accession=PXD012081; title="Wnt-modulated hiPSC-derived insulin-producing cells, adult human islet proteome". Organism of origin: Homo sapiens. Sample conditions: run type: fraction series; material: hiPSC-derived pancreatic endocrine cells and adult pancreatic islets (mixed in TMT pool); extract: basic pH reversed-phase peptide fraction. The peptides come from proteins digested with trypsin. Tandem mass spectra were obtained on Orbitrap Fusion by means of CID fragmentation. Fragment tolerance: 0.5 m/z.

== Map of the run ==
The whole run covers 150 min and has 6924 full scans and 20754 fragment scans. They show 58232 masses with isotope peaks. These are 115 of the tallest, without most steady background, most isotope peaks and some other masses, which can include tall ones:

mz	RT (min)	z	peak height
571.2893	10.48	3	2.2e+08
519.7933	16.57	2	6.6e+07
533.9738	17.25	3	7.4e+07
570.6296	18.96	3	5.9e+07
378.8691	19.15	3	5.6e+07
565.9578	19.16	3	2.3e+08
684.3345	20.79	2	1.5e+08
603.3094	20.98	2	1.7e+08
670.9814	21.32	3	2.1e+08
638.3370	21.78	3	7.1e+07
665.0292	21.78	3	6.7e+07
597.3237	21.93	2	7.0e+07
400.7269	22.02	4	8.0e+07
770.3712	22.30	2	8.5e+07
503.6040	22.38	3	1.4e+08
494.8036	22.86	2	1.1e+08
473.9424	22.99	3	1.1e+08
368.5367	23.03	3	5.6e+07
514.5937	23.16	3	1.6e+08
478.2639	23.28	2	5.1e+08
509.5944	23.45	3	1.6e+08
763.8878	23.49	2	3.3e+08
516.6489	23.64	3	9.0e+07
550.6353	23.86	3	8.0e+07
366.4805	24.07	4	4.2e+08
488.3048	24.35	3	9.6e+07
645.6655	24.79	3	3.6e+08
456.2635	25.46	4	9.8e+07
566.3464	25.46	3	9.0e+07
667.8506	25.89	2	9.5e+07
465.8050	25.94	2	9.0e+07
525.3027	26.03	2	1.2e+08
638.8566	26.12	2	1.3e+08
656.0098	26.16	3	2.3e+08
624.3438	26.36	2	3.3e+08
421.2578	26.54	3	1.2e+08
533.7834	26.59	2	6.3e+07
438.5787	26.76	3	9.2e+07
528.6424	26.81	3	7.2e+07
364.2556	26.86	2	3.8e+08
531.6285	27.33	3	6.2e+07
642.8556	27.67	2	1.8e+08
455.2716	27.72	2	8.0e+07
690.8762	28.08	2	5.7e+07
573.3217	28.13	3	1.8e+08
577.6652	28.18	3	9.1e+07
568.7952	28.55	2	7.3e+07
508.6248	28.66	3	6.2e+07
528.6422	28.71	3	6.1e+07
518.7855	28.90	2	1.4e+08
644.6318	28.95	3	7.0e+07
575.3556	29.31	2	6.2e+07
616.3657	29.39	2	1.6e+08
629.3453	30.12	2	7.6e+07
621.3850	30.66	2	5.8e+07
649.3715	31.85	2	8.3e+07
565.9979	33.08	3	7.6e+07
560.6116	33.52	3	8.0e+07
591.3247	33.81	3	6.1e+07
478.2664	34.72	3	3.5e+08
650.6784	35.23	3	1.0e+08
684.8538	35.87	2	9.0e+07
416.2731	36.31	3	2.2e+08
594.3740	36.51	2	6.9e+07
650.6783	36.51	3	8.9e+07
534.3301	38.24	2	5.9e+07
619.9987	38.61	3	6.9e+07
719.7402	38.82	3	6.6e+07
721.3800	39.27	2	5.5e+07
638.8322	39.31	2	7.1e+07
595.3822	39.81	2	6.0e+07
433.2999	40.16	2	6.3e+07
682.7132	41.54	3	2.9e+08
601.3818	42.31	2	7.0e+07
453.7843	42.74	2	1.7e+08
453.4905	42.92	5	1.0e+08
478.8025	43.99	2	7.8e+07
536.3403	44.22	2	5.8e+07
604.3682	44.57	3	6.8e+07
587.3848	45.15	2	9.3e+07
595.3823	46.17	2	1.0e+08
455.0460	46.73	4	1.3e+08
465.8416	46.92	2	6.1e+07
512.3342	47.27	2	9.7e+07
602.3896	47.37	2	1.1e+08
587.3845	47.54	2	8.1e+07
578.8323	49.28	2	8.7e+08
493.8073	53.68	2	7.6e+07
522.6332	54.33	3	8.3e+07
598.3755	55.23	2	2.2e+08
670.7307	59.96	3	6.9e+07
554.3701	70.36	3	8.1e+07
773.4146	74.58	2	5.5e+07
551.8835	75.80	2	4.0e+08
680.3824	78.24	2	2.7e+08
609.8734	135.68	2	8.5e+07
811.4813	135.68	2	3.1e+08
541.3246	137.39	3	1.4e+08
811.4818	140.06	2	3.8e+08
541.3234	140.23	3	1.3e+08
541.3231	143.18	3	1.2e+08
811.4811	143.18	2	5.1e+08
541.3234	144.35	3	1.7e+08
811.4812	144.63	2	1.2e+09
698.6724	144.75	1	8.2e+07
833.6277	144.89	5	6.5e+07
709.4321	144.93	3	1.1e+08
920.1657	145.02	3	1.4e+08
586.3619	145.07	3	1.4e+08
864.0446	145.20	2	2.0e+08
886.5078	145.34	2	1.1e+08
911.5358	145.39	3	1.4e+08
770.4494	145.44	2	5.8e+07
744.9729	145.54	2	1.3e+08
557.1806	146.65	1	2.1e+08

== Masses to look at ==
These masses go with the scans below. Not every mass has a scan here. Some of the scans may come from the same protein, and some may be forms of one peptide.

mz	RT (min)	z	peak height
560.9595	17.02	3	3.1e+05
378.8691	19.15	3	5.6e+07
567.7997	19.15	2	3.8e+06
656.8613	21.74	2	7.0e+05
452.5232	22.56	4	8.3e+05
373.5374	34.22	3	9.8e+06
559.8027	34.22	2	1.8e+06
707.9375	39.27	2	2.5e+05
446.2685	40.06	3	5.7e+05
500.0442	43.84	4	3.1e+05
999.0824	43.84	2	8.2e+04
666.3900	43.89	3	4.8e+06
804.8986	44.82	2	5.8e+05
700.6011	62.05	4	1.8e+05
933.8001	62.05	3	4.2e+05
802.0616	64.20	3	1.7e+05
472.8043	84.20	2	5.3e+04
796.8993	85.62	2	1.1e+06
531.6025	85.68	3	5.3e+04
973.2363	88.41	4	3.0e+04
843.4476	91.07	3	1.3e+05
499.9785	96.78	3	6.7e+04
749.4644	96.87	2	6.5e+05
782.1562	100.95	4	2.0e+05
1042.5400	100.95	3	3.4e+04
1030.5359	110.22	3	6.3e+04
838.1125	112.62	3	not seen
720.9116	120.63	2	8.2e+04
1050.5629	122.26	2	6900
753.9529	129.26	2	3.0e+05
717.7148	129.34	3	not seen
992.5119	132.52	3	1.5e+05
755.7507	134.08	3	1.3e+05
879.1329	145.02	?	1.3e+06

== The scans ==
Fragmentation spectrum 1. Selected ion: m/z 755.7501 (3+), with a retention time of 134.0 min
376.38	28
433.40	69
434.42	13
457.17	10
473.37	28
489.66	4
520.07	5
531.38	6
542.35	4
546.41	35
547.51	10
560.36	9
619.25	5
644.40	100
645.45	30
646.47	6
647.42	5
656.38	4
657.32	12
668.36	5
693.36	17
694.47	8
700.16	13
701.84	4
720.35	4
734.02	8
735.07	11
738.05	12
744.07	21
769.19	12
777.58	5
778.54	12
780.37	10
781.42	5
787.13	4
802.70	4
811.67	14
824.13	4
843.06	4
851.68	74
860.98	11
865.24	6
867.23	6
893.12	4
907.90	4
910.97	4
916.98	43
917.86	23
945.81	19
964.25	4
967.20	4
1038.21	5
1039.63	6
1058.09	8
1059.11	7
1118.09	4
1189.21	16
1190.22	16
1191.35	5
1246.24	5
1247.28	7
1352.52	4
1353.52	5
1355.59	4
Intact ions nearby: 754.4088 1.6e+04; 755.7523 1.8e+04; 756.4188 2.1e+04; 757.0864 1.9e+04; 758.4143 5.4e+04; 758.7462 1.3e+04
Sequence: [TMT6plex]-STLLPPEASEGSSSFLGK[TMT6plex] - 99%
Protein: Endonuclease domain-containing 1 protein (ENDOD1, O94919)
Fragment assignments: y1 376.38; y2 433.40; y2 iso1 434.42; b3 531.38; y3 546.41; y3 iso1 547.51; b4 644.40; b4 iso1 645.45; b11++ 656.38; y4 693.36; y4 iso1 694.47; b12++ 700.16; y5 780.37; y5 iso1 781.42; b14++ 787.13; y14++ 811.67; b15-H2O++ 851.68; b16++ 916.98; b17++ 945.81

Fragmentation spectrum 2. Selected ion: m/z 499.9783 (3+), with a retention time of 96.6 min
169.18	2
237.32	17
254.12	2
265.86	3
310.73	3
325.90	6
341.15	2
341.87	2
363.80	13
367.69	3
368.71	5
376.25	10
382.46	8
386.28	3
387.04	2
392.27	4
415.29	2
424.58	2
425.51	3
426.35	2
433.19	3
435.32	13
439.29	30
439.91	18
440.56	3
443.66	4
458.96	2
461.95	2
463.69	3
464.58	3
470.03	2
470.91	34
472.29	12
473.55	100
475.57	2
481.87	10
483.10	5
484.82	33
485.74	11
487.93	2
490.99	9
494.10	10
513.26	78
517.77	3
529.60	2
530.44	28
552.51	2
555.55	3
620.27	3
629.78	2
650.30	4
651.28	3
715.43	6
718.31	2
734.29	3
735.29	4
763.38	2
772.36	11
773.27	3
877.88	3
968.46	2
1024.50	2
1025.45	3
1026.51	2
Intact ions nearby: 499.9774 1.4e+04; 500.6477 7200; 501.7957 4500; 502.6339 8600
Sequence: [TMT6plex]-VLLC[Carbamidomethyl]GPVGPK[TMT6plex] - 99%
Protein: ADP-dependent glucokinase (ADPGK, Q9BRR6)
Fragment assignments: y2++ 237.32; y3++ 265.86; y5++ 363.80; y1 376.25; y6++ 392.27; b6++ 435.32; y7++ 472.29; y2 473.55; b7++ 484.82; precursor-H2O+++ 494.10; b8++ 513.26; y3 530.44; b3 555.55; b4 715.43; b5 772.36; b5 iso1 773.27; b7 968.46

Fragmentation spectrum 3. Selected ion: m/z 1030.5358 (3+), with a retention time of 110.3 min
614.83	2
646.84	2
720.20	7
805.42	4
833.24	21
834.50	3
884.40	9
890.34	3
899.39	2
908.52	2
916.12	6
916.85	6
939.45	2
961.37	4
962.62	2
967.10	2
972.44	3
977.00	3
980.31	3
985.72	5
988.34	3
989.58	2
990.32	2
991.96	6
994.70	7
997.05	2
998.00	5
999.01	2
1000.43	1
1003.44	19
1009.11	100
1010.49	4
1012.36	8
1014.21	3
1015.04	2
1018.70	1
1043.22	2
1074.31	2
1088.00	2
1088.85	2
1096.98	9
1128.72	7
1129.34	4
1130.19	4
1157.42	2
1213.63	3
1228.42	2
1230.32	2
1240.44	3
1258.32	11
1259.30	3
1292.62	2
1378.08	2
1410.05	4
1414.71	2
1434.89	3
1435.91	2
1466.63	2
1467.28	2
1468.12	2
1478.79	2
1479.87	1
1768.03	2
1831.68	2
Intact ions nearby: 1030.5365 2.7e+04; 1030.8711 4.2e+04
Sequence: [TMT6plex]-EC[Carbamidomethyl]SNIPLSQPQQGEAM[Oxidation]LANFK[TMT6plex]PR - 99%
Protein: Gigaxonin (GAN, Q9H2C0)
Fragment assignments: b4 720.20; b5 833.24; y5 890.34; y6 961.37; y15++ 980.31; b7 1043.22; b19++ 1157.42; b9-H2O 1240.44; b9 1258.32; b9 iso1 1259.30; y11 1478.79; y11 iso1 1479.87; y14 1831.68

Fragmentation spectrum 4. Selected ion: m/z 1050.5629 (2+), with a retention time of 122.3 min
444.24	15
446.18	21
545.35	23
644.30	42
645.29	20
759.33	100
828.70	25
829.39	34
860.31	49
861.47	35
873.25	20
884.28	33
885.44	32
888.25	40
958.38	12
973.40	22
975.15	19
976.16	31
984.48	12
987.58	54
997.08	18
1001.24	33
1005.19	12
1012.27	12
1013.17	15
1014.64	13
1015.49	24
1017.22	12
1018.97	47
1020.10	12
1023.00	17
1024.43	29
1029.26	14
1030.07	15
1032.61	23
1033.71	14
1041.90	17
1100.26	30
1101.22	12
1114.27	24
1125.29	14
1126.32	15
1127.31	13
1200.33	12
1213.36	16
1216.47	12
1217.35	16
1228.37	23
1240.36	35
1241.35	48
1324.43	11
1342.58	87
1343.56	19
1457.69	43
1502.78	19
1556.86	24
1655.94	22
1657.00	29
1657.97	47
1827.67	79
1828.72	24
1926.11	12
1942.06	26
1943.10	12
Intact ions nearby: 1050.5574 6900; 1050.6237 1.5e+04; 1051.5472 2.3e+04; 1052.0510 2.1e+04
Sequence: [TMT6plex]-ANLQIDQIN[Deamidated]TDLNLER - 30%
Protein: Myosin-9 (MYH9, P35579), if the peptide is right
Fragment assignments: y5 644.30; y5 iso1 645.29; y6 759.33; y7 860.31; y7 iso1 861.47; b6 884.28; y8-NH3 958.38; a7 984.48; y10 1216.47

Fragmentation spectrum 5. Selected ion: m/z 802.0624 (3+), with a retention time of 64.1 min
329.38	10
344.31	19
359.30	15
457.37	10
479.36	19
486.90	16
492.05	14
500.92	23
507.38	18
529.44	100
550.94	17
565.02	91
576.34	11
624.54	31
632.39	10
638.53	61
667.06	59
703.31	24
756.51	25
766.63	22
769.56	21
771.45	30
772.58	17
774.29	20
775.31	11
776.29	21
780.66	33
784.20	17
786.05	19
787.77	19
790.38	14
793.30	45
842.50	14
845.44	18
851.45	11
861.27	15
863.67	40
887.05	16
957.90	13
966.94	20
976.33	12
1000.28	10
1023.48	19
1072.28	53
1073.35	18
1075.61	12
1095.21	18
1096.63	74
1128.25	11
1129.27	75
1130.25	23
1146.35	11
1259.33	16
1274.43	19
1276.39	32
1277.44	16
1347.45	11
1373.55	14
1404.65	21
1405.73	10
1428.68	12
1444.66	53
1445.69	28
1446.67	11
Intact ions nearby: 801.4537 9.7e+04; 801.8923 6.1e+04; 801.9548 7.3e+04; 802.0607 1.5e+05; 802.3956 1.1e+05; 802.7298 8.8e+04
Sequence: [TMT6plex]-VSC[Carbamidomethyl]ISSHGAFGPNSAAC[Carbamidomethyl]LPSR - 99%
Protein: Laminin subunit alpha-5 (LAMA5, O15230)
Fragment assignments: y3 359.30; b7++ 500.92; b8++ 529.44; y11++ or b9++ 565.02; b3 576.34; y5 632.39; b10++ or y12++ 638.53; b11++ 667.06; y6 703.31; y15++ 771.45; y7 774.29; y7 iso1 775.31; b5 776.29; b15-H2O++ 842.50; b15++ 851.45; y8 861.27; b16++ 887.05; b17-H2O++ 957.90; b17++ 966.94; b7 1000.28; b18++ 1023.48; y10 or b19++ 1072.28; y11 1129.27; y11 iso1 1130.25; y12 1276.39; y12 iso1 1277.44; y13 1347.45; y14 1404.65; y14 iso1 1405.73

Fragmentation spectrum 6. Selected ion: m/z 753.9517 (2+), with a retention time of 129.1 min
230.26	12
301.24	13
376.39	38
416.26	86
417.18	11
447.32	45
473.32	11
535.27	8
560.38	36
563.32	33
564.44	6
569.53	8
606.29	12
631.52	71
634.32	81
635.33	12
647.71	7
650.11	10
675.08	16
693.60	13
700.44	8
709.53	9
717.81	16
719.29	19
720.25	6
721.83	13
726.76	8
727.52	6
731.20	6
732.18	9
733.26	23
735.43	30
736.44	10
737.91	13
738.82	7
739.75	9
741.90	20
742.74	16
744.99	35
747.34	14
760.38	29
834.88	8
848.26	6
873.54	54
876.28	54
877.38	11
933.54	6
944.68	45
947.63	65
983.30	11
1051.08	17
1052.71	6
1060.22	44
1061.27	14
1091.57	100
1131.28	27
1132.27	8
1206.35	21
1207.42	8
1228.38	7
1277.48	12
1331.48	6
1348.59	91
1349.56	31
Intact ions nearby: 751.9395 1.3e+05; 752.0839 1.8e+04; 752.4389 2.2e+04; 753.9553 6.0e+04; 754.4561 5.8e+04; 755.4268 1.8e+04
Sequence: [TMT6plex]-ADFAIEALAK[TMT6plex] - 75%; alternatively [TMT6plex]-ADFALEALAK[TMT6plex] - 20%
Mass alone cannot separate the I and L versions.
Protein: Myosin-9 (MYH9, P35579) (or a close relative)
Fragment assignments (top candidate): b1 301.24; y1 376.39; b2 416.26; b2 iso1 417.18; y2 447.32; a3 535.27; y3 560.38; b3 563.32; b3 iso1 564.44; a4 606.29; y4 631.52; b4 634.32; b4 iso1 635.33; precursor-H2O++ 744.99; b5 747.34; y5 760.38; y6 873.54; b6 876.28; b6 iso1 877.38; y7 944.68; b7 947.63; y8 1091.57

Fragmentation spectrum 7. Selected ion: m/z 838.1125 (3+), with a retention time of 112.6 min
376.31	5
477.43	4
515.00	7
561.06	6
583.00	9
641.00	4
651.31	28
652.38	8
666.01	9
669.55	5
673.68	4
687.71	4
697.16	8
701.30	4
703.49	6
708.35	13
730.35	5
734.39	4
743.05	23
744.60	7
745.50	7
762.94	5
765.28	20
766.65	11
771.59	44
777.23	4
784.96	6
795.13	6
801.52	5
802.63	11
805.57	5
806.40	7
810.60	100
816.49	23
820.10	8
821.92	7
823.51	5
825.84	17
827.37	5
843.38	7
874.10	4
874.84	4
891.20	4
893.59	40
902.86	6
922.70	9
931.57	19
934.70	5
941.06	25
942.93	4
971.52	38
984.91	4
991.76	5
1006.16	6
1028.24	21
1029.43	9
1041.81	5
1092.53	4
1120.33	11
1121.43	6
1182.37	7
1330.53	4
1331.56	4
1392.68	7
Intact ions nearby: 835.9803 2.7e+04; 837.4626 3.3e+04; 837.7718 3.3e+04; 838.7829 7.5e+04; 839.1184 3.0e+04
Sequence: [TMT6plex]-GPMTGGIQGPGPINIGAGGPPQGPR - 99%
Protein: Cleavage stimulation factor subunit 2 tau variant (CSTF2T, Q9H0L4)
Fragment assignments: y6 651.31; y6 iso1 652.38; y14++ 666.01; b13++ 697.16; y7 708.35; b6 730.35; y16++ 743.05; y8 765.28; y17++ 771.59; b15++ 810.60; b7 843.38; y10 893.59; b19-H2O++ 922.70; b19++ 931.57; b8 971.52; b21++ or b9 1028.24; b22++ 1092.53; b13 1392.68

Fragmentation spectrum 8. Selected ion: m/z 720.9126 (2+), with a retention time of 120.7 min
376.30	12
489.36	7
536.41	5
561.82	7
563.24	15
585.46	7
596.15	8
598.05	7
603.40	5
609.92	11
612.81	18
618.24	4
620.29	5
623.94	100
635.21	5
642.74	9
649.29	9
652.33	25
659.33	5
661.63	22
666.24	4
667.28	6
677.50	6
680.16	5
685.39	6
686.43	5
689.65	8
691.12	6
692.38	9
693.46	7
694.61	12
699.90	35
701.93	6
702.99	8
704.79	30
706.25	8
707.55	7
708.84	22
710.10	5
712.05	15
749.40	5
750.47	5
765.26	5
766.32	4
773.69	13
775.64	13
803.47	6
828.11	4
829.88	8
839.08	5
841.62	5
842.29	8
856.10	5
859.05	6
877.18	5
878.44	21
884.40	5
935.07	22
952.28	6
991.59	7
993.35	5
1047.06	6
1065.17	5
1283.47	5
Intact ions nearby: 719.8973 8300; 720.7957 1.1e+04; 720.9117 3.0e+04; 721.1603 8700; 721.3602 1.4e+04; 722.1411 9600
Sequence: [TMT6plex]-SMDEFLLK[TMT6plex] - 90%
Protein: Unconventional myosin-IXa (MYO9A, B2RTY4)
Fragment assignments: y1 376.30; y2 489.36; b3 563.24; y3-NH3 585.46; b4 692.38; precursor-H2O++ 712.05; y4 749.40; y5 878.44

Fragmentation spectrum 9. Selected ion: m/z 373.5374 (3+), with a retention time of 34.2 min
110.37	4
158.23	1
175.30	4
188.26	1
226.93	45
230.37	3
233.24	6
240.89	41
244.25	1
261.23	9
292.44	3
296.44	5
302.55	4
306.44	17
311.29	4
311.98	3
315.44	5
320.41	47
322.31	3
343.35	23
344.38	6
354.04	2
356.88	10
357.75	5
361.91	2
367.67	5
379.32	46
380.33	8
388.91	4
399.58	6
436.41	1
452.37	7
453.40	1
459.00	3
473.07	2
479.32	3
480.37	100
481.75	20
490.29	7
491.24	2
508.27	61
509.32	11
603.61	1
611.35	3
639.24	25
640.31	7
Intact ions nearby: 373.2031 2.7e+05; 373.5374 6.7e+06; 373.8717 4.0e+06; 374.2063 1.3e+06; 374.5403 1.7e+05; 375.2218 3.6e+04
Sequence: [TMT6plex]-LHMEGFR - 99%
Protein: Protein lin-28 homolog A (LIN28A, Q9H9Z2)
Fragment assignments: y1 175.30; b2++ 240.89; b3++ 306.44; y5++ 320.41; y2 322.31; b1 343.35; y3 379.32; y3 iso1 380.33; y6++ 388.91; a2 452.37; b2 480.37; y4-H2O 490.29; y4-H2O iso1 491.24; y4 508.27; y4 iso1 509.32; b3 611.35; y5 639.24; y5 iso1 640.31

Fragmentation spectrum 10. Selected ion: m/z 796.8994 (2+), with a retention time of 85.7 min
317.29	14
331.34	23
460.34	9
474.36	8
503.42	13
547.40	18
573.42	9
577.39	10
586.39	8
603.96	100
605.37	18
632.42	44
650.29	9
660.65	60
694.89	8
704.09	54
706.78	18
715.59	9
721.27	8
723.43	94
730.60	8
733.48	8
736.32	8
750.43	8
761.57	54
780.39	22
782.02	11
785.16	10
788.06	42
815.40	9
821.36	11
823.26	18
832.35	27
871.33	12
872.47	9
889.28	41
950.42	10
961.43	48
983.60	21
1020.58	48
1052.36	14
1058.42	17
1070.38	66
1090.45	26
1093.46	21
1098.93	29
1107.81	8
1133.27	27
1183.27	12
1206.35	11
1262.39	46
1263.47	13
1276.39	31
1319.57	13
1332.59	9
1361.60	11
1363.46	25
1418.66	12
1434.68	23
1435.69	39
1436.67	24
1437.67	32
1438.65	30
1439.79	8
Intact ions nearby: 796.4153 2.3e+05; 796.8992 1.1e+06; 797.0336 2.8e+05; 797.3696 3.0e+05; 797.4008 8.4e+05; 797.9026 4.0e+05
Sequence: [TMT6plex]-SWEEQMIEVGR - 99%
Protein: Transcription factor A, mitochondrial (TFAM, Q00059)
Fragment assignments: b1 317.29; y3 331.34; y4 460.34; b2 503.42; y5 573.42; b3 632.42; y6 704.09; b4 761.57; precursor-H2O++ 788.06; y7-NH3 815.40; y7 832.35; b5-H2O 871.33; b5 889.28; y8 961.43; b6 1020.58; y9 1090.45; b8 1262.39; b8 iso1 1263.47; y10 1276.39; b9 1361.60; b10 1418.66

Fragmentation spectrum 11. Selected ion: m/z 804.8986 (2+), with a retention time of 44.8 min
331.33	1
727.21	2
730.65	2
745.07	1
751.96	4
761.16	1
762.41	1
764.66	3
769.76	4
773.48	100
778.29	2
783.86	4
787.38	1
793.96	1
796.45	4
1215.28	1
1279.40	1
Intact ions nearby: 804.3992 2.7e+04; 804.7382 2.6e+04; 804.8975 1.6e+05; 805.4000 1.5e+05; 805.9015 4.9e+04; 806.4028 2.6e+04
Sequence: [TMT6plex]-SWEEQM[Oxidation]IEVGR - 60%
Protein: Transcription factor A, mitochondrial (TFAM, Q00059), if the peptide is right
Fragment assignments: no assignments

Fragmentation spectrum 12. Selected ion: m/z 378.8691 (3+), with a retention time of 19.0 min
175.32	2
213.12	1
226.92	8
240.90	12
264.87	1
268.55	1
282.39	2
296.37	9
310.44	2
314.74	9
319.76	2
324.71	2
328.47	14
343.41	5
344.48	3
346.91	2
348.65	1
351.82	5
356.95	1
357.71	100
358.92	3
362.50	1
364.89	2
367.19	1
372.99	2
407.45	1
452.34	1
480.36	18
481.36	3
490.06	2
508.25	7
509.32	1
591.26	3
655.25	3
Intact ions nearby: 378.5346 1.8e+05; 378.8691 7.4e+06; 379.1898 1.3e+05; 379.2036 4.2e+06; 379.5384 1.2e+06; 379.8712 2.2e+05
Relative to scan 9, the neutral mass is about 16.00 Da heavier. Shared peaks include scan 9's b1, b2, b2++, y1 and y4. Moved by the same mass, divided by the ion's charge: that scan's y5 to 655.25, y5++ to 328.47.
Sequence: [TMT6plex]-LHM[Oxidation]EGFR - 98%
Protein: Protein lin-28 homolog A (LIN28A, Q9H9Z2)
Fragment assignments: y1 175.32; b2++ 240.90; y5++ 328.47; b1 343.41; b2 480.36; b2 iso1 481.36; y4 508.25; y4 iso1 509.32; y5 655.25

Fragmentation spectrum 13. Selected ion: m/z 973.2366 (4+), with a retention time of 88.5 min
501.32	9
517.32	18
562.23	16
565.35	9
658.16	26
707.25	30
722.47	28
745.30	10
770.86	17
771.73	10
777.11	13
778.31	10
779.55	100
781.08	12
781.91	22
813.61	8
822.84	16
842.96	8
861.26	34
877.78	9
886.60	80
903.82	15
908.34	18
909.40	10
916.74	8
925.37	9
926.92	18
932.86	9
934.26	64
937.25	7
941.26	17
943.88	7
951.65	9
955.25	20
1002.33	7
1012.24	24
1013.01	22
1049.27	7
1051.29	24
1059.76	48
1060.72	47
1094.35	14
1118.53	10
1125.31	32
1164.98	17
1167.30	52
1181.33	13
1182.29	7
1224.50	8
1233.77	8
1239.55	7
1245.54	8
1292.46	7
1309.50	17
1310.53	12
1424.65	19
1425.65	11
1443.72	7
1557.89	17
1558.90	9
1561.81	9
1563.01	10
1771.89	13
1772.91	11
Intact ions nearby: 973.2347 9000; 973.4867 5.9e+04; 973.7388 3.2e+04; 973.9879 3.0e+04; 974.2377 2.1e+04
Sequence: [TMT6plex]-K[TMT6plex]VGEEQGQENPPDHDPIHDQSWYLDQTLR - 99%
Protein: Lysine-specific demethylase 3B (KDM3B, Q7LBC6)
Fragment assignments: b5++ 501.32; y4 517.32; b6++ 565.35; b8++ 658.16; b15+++ 707.25; b9++ 722.47; y6 745.30; b17+++ 777.11; b10++ 779.55; b18+++ 822.84; b19+++ 861.26; y14++ 886.60; b20+++ 903.82; y7 908.34; y7 iso1 909.40; b21+++ 932.86; b13++ 934.26; y15++ 943.88; b14++ 1002.33; b23+++ 1049.27; b15++ 1059.76; y8 1094.35; y18++ 1118.53; b25+++ 1125.31; b17++ 1164.98; y19++ 1167.30; y9 1181.33; y9 iso1 1182.29; b18++ 1233.77; b28+++ 1239.55; y10-NH3 1292.46; y10 1309.50; y10 iso1 1310.53; y11 1424.65; y11 iso1 1425.65; b9 1443.72; b10 1557.89; b10 iso1 1558.90; y12 1561.81; y12 iso1 1563.01; y14 1771.89; y14 iso1 1772.91

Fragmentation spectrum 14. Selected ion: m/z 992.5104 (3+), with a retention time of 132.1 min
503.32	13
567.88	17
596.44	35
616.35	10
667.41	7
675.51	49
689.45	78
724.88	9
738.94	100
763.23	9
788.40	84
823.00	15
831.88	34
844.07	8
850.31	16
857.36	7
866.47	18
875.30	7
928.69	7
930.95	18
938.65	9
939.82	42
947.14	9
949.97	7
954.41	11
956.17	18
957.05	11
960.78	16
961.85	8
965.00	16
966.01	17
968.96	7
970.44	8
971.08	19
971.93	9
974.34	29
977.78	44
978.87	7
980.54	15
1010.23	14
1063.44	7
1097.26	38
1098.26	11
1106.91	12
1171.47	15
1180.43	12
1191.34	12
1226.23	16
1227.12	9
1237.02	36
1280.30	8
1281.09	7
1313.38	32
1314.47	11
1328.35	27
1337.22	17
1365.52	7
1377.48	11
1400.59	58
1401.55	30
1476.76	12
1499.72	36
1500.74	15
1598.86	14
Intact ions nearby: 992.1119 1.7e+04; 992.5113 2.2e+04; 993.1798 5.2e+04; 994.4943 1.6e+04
Sequence: [TMT6plex]-K[TMT6plex]TSETEGWVVSSESC[Carbamidomethyl]SFLSIGAR - 99%
Protein: Amidophosphoribosyltransferase (PPAT, Q06203)
Fragment assignments: y5 or b5++ 503.32; b6++ 567.88; b7++ 596.44; y6 616.35; b8++ 689.45; b9++ 738.94; y7 763.23; b10++ 788.40; b11-H2O++ 823.00; b11++ 831.88; y8 850.31; b12-H2O++ 866.47; b12++ 875.30; b13-H2O++ 930.95; b13++ 939.82; b14-H2O++ 974.34; y9 1010.23; b15++ 1063.44; y10 1097.26; y10 iso1 1098.26; b16++ 1106.91; b17-H2O++ 1171.47; b17++ 1180.43; b7 1191.34; b18++ 1237.02; y12 1313.38; y12 iso1 1314.47; b20++ 1337.22; b21++ 1365.52; b8 1377.48; y13 1400.59; y13 iso1 1401.55; b9 1476.76; y14 1499.72; y14 iso1 1500.74

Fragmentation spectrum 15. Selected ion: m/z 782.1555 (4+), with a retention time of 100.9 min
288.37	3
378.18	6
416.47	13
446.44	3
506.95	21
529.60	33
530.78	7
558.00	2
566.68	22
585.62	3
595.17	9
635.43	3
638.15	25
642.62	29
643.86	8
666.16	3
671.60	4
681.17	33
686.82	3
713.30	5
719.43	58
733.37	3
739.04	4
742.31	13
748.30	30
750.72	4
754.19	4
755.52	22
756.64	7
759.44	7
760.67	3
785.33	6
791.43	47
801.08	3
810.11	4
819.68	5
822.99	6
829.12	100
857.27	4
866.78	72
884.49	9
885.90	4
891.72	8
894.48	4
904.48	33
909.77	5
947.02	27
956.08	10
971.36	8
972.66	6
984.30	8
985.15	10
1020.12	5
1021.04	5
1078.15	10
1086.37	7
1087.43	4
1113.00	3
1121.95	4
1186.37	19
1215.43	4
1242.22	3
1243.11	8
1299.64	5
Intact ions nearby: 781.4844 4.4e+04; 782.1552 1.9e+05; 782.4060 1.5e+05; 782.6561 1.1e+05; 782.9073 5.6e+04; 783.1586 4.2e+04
Sequence: [TMT6plex]-TDK[TMT6plex]GRDPSSDTYEEDSELLLQIR - 99%
Protein: SUMO-activating enzyme subunit 1 (SAE1, Q9UBE0)
Fragment assignments: y2 288.37; y3 416.47; b2 446.44; y4 529.60; y4 iso1 530.78; b6++ 566.68; b13+++ 638.15; y5 642.62; b14+++ 681.17; b15+++ 719.43; b16+++ 748.30; y6 755.52; y6 iso1 756.64; b17+++ 791.43; b11++ 810.11; b18+++ 829.12; b19+++ 866.78; y7 884.49; b12++ 891.72; b20+++ 904.48; b21+++ or b13-H2O++ 947.02; b13++ 956.08; b15++ 1078.15; b16++ 1121.95; b17++ 1186.37

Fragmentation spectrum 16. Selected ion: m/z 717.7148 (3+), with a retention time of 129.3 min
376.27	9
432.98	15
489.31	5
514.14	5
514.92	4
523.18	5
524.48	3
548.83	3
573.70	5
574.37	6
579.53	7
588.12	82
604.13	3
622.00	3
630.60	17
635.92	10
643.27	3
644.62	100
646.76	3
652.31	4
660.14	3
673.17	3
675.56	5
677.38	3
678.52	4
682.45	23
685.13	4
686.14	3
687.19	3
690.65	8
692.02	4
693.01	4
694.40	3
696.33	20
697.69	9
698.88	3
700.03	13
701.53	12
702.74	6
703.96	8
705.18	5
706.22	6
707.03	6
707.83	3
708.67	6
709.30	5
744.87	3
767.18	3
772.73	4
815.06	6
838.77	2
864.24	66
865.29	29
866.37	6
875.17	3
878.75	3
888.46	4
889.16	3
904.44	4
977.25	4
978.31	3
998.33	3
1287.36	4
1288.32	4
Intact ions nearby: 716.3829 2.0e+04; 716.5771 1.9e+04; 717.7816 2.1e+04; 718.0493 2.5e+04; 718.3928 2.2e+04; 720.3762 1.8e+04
Sequence: [TMT6plex]-SHSPFQNFIPDEFK[TMT6plex] - 90%
Protein: Centrosome-associated protein ALMS1 (ALMS1, Q8TCU4)
Fragment assignments: y1 376.27; y5++ 432.98; b7++ 514.14; b8++ 588.12; b9++ 644.62; y3 652.31; y5 864.24; y5 iso1 865.29; b13++ 888.46

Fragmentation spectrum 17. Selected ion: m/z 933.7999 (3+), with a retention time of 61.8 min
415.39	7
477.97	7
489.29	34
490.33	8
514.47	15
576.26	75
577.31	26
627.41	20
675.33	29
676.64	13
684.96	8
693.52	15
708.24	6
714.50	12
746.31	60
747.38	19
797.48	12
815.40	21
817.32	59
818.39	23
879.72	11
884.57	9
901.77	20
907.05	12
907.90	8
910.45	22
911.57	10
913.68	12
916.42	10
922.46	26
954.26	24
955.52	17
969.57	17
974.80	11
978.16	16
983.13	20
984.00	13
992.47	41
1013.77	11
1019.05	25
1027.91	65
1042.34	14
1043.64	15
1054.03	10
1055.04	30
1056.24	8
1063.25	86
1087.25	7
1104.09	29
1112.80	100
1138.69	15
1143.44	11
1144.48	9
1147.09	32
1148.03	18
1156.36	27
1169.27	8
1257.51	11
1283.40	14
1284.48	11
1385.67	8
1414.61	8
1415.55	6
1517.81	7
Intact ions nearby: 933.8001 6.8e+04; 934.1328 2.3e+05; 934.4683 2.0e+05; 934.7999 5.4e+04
Sequence: [TMT6plex]-GQVLSTINTNQMNNTHAAVSPC[Carbamidomethyl]GR - 99%
Protein: Transducin beta-like protein 2 (TBL2, Q9Y4P3)
Fragment assignments: b2 415.39; y9++ 477.97; y4 489.29; y4 iso1 490.33; y5 576.26; y5 iso1 577.31; b4 627.41; y6 675.33; b11++ 693.52; y13++ 708.24; b5 714.50; y7 746.31; y7 iso1 747.38; b6-H2O 797.48; b6 815.40; y8 817.32; y8 iso1 818.39; y16++ 879.72; b7-H2O 910.45; b7-H2O iso1 911.57; b16-H2O++ 983.13; b16++ 992.47; b17++ 1027.91; y19++ 1043.64; b18-H2O++ 1054.03; b18++ 1063.25; y20++ 1087.25; b19++ 1112.80; y21++ 1143.44; b20-H2O++ 1147.09; b20++ 1156.36; y23++ or b10 1257.51; y12 1283.40; y12 iso1 1284.48; b11 1385.67; y13 1414.61; y13 iso1 1415.55

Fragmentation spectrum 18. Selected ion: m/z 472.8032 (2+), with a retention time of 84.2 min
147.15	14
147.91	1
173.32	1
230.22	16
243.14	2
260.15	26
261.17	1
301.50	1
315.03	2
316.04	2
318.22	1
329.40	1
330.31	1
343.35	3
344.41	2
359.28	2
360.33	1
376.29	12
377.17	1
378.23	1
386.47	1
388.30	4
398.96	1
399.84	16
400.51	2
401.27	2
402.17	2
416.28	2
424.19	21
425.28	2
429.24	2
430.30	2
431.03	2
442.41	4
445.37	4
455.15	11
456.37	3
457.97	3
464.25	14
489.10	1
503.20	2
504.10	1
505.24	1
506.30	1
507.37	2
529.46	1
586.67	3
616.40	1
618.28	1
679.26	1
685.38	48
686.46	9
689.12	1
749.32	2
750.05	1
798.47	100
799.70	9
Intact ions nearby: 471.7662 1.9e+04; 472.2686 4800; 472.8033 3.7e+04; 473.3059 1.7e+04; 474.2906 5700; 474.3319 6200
Sequence: [TMT6plex]-VISGVLQ - 99%
Protein: Myosin-9 (MYH9, P35579)
Fragment assignments: y1 147.15; y2 260.15; y4 416.28; b2-H2O 424.19; b2-H2O iso1 425.28; b2 442.41; y5 503.20; b5 685.38; b5 iso1 686.46; b6 798.47

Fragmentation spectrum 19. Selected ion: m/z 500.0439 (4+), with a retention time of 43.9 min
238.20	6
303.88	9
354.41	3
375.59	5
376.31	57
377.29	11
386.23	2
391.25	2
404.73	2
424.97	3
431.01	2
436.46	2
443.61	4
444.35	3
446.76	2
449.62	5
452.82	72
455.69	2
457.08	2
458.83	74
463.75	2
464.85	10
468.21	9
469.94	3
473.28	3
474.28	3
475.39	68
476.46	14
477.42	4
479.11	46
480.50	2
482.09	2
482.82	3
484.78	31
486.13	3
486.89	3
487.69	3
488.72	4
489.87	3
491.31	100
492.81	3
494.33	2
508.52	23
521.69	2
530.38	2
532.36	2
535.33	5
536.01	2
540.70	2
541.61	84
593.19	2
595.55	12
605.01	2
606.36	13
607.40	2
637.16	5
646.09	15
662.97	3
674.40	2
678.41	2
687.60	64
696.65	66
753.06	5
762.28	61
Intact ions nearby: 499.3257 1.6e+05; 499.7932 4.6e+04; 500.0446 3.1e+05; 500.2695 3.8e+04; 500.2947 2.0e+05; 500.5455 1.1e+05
Sequence: [TMT6plex]-AK[TMT6plex]LDSSETTMVK[TMT6plex] - 99%
Protein: SUMO-activating enzyme subunit 1 (SAE1, Q9UBE0)
Fragment assignments: y3++ 303.88; y1 376.31; y1 iso1 377.29; y2 475.39; y2 iso1 476.46; b7++ 595.55; y3 606.36; y3 iso1 607.40; b8++ 646.09; b9-H2O++ 687.60; b9++ 696.65; b10++ 762.28

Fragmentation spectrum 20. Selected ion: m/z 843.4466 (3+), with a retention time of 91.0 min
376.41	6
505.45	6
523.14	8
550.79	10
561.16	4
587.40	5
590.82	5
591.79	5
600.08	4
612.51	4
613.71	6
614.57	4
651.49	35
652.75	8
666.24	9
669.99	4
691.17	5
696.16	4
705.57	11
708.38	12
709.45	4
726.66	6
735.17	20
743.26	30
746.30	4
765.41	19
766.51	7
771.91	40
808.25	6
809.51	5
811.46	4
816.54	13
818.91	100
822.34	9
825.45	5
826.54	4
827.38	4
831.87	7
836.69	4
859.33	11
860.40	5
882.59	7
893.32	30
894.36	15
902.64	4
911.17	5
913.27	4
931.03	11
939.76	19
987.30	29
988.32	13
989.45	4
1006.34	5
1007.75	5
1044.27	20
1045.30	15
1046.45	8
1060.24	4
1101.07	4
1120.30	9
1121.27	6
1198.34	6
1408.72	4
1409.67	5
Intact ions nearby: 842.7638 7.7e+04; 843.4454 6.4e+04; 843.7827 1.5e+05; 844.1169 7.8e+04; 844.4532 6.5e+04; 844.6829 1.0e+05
Relative to scan 7, this peptide measures about 16.00 Da heavier. The peaks in common include that scan's y6, y7, y8, y10, y14++, y16++ and y17++. Moved by the same mass, divided by the ion's charge: that scan's b6 to 746.30, b7 to 859.33, b8 to 987.30, b13 to 1408.72, b15++ to 818.91.
Sequence: [TMT6plex]-GPM[Oxidation]TGGIQGPGPINIGAGGPPQGPR - 99%
Protein: Cleavage stimulation factor subunit 2 tau variant (CSTF2T, Q9H0L4)
Fragment assignments: y6 651.49; y14++ 666.24; y7 708.38; y7 iso1 709.45; y16++ 743.26; b6 746.30; y8 765.41; y8 iso1 766.51; y17++ 771.91; b15++ 818.91; b7 859.33; b7 iso1 860.40; b17++ 882.59; y10 893.32; y10 iso1 894.36; b19++ 939.76; b8 987.30; b8 iso1 988.32; y11 1006.34; b9 1044.27; b9 iso1 1045.30; y12 or b23-H2O++ 1120.30; b11 1198.34; b13 1408.72; b13 iso1 1409.67

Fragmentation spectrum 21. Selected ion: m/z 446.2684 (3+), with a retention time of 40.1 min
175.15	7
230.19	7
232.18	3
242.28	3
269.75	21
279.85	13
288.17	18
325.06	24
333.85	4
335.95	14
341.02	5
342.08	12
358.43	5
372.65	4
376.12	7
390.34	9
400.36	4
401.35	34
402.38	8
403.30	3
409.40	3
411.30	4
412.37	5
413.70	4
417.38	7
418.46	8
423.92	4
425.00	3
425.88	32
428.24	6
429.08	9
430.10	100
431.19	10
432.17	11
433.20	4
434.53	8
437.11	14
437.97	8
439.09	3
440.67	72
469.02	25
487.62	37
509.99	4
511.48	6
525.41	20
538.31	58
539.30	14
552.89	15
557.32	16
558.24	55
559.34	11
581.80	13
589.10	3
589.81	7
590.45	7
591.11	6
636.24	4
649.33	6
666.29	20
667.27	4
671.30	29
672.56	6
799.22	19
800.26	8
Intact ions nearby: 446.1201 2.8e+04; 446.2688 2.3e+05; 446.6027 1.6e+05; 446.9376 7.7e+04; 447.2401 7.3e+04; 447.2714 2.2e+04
Sequence: [TMT6plex]-QEALQHLIR - 99%
Protein: Chromodomain-helicase-DNA-binding protein 1 (CHD1, O14646)
Fragment assignments: y1 175.15; y4++ 269.75; b3++ 279.85; y2 288.17; y5++ 333.85; y6++ 390.34; y3 401.35; y3 iso1 402.38; y7++ 425.88; b7++ 525.41; y4 538.31; y4 iso1 539.30; b3 558.24; b3 iso1 559.34; b8++ 581.80; y5 666.29; y5 iso1 667.27; b4 671.30; b5 799.22; b5 iso1 800.26

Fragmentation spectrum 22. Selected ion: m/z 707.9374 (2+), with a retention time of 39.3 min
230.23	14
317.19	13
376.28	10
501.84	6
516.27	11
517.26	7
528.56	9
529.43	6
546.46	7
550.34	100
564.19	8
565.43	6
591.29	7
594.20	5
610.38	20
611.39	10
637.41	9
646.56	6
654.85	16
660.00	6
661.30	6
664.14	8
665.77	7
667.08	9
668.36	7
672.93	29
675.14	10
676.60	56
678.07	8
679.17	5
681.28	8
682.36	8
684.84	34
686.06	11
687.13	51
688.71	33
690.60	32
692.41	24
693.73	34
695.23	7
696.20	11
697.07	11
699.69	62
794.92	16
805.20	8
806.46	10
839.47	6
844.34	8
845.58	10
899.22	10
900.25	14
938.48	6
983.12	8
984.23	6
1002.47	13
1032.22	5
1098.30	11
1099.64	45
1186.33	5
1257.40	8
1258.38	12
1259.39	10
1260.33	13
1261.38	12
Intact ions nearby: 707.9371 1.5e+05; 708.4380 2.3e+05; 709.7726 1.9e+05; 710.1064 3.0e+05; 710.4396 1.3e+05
Sequence: [TMT6plex]-SPPVITTNK[TMT6plex] - 98%
Protein: Extracellular matrix organizing protein FRAS1 (FRAS1, Q86XX4)
Fragment assignments: b1 317.19; y1 376.28; y8++ 550.34; y3 591.29; b4 610.38; b4 iso1 611.39; y4 692.41; b6-H2O 806.46

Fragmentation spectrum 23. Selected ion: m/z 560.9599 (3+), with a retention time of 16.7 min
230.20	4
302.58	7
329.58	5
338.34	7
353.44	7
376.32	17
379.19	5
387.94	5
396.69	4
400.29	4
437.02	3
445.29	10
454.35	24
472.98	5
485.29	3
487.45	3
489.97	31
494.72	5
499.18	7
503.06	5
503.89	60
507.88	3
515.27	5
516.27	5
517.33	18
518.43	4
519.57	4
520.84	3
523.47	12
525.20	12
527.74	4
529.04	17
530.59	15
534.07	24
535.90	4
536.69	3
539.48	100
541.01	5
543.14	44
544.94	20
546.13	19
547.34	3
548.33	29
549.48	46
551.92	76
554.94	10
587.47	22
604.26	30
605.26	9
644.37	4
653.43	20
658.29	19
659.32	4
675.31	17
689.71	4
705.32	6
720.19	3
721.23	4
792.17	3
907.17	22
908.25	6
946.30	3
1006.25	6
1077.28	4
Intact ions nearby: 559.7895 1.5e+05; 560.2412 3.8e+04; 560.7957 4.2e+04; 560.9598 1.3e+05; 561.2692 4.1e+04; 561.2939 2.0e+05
Sequence: [TMT6plex]-EQM[Oxidation]ASDVANNK[TMT6plex] - 99%
Protein: DNA (cytosine-5)-methyltransferase 3B (DNMT3B, Q9UBC3)
Fragment assignments: y1 376.32; b5++ 396.69; y6++ or b6-H2O++ 445.29; b6++ 454.35; y2 489.97; b7++ 503.89; b8++ 539.48; precursor-H2O+++ 554.94; y3 604.26; y3 iso1 605.26; y4-NH3 658.29; y4-NH3 iso1 659.32; y4 675.31; b4 705.32; b5 792.17; b6 907.17; b6 iso1 908.25; b7 1006.25

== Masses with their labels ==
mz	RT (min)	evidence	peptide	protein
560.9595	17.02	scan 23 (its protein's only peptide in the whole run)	[TMT6plex]-EQM[Oxidation]ASDVANNK[TMT6plex]	DNMT3B (rests on one peptide)
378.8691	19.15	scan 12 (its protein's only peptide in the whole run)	[TMT6plex]-LHM[Oxidation]EGFR	LIN28A (rests on one peptide)
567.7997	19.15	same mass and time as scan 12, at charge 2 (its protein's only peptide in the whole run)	[TMT6plex]-LHM[Oxidation]EGFR	LIN28A (rests on one peptide)
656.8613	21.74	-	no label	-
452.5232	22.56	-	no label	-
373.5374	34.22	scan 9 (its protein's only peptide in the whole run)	[TMT6plex]-LHMEGFR	LIN28A (rests on one peptide)
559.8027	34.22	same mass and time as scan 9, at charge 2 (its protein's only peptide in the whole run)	[TMT6plex]-LHMEGFR	LIN28A (rests on one peptide)
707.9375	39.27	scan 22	[TMT6plex]-SPPVITTNK[TMT6plex]	FRAS1
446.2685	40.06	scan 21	[TMT6plex]-QEALQHLIR	CHD1
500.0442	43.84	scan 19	[TMT6plex]-AK[TMT6plex]LDSSETTMVK[TMT6plex]	SAE1
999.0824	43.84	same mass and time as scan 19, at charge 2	[TMT6plex]-AK[TMT6plex]LDSSETTMVK[TMT6plex]	SAE1
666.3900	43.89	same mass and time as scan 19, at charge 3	[TMT6plex]-AK[TMT6plex]LDSSETTMVK[TMT6plex]	SAE1
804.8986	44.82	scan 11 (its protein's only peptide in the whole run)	[TMT6plex]-SWEEQM[Oxidation]IEVGR (uncertain)	TFAM, if the peptide is right (rests on one peptide)
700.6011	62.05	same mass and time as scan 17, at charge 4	[TMT6plex]-GQVLSTINTNQMNNTHAAVSPC[Carbamidomethyl]GR	TBL2
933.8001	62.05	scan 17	[TMT6plex]-GQVLSTINTNQMNNTHAAVSPC[Carbamidomethyl]GR	TBL2
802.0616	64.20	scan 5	[TMT6plex]-VSC[Carbamidomethyl]ISSHGAFGPNSAAC[Carbamidomethyl]LPSR	LAMA5
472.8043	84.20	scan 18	[TMT6plex]-VISGVLQ	MYH9
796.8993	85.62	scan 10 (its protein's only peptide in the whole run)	[TMT6plex]-SWEEQMIEVGR	TFAM (rests on one peptide)
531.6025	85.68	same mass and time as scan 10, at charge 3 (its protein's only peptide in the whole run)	[TMT6plex]-SWEEQMIEVGR	TFAM (rests on one peptide)
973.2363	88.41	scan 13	[TMT6plex]-K[TMT6plex]VGEEQGQENPPDHDPIHDQSWYLDQTLR	KDM3B
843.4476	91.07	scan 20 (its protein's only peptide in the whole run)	[TMT6plex]-GPM[Oxidation]TGGIQGPGPINIGAGGPPQGPR	CSTF2T (rests on one peptide)
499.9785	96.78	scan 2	[TMT6plex]-VLLC[Carbamidomethyl]GPVGPK[TMT6plex]	ADPGK
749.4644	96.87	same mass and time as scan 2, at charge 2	[TMT6plex]-VLLC[Carbamidomethyl]GPVGPK[TMT6plex]	ADPGK
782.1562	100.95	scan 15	[TMT6plex]-TDK[TMT6plex]GRDPSSDTYEEDSELLLQIR	SAE1
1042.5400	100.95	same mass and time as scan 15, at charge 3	[TMT6plex]-TDK[TMT6plex]GRDPSSDTYEEDSELLLQIR	SAE1
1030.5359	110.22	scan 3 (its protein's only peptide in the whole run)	[TMT6plex]-EC[Carbamidomethyl]SNIPLSQPQQGEAM[Oxidation]LANFK[TMT6plex]PR	GAN (rests on one peptide)
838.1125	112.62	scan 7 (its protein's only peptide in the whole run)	[TMT6plex]-GPMTGGIQGPGPINIGAGGPPQGPR	CSTF2T (rests on one peptide)
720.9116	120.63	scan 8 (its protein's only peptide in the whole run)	[TMT6plex]-SMDEFLLK[TMT6plex]	MYO9A (rests on one peptide)
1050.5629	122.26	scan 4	[TMT6plex]-ANLQIDQIN[Deamidated]TDLNLER (only a guess)	MYH9, if the peptide is right
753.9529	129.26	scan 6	[TMT6plex]-ADFAIEALAK[TMT6plex] (I or L uncertain)	MYH9 (or a close relative)
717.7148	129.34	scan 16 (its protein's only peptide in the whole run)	[TMT6plex]-SHSPFQNFIPDEFK[TMT6plex]	ALMS1 (rests on one peptide)
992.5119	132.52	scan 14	[TMT6plex]-K[TMT6plex]TSETEGWVVSSESC[Carbamidomethyl]SFLSIGAR	PPAT
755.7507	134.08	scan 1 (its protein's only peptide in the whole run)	[TMT6plex]-STLLPPEASEGSSSFLGK[TMT6plex]	ENDOD1 (rests on one peptide)
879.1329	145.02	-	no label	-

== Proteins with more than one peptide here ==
- Scans 6 and 18: 2 peptides of Myosin-9 (MYH9, P35579). These scans cover residues 342-348 and 410-419 of its 1960 residues. 1 of the peptides could also come from a close relative. Scan 4 may belong here too.
- Scans 15 and 19: 2 peptides of SUMO-activating enzyme subunit 1 (SAE1, Q9UBE0). These scans cover residues 197-208 and 251-273 of its 346 residues.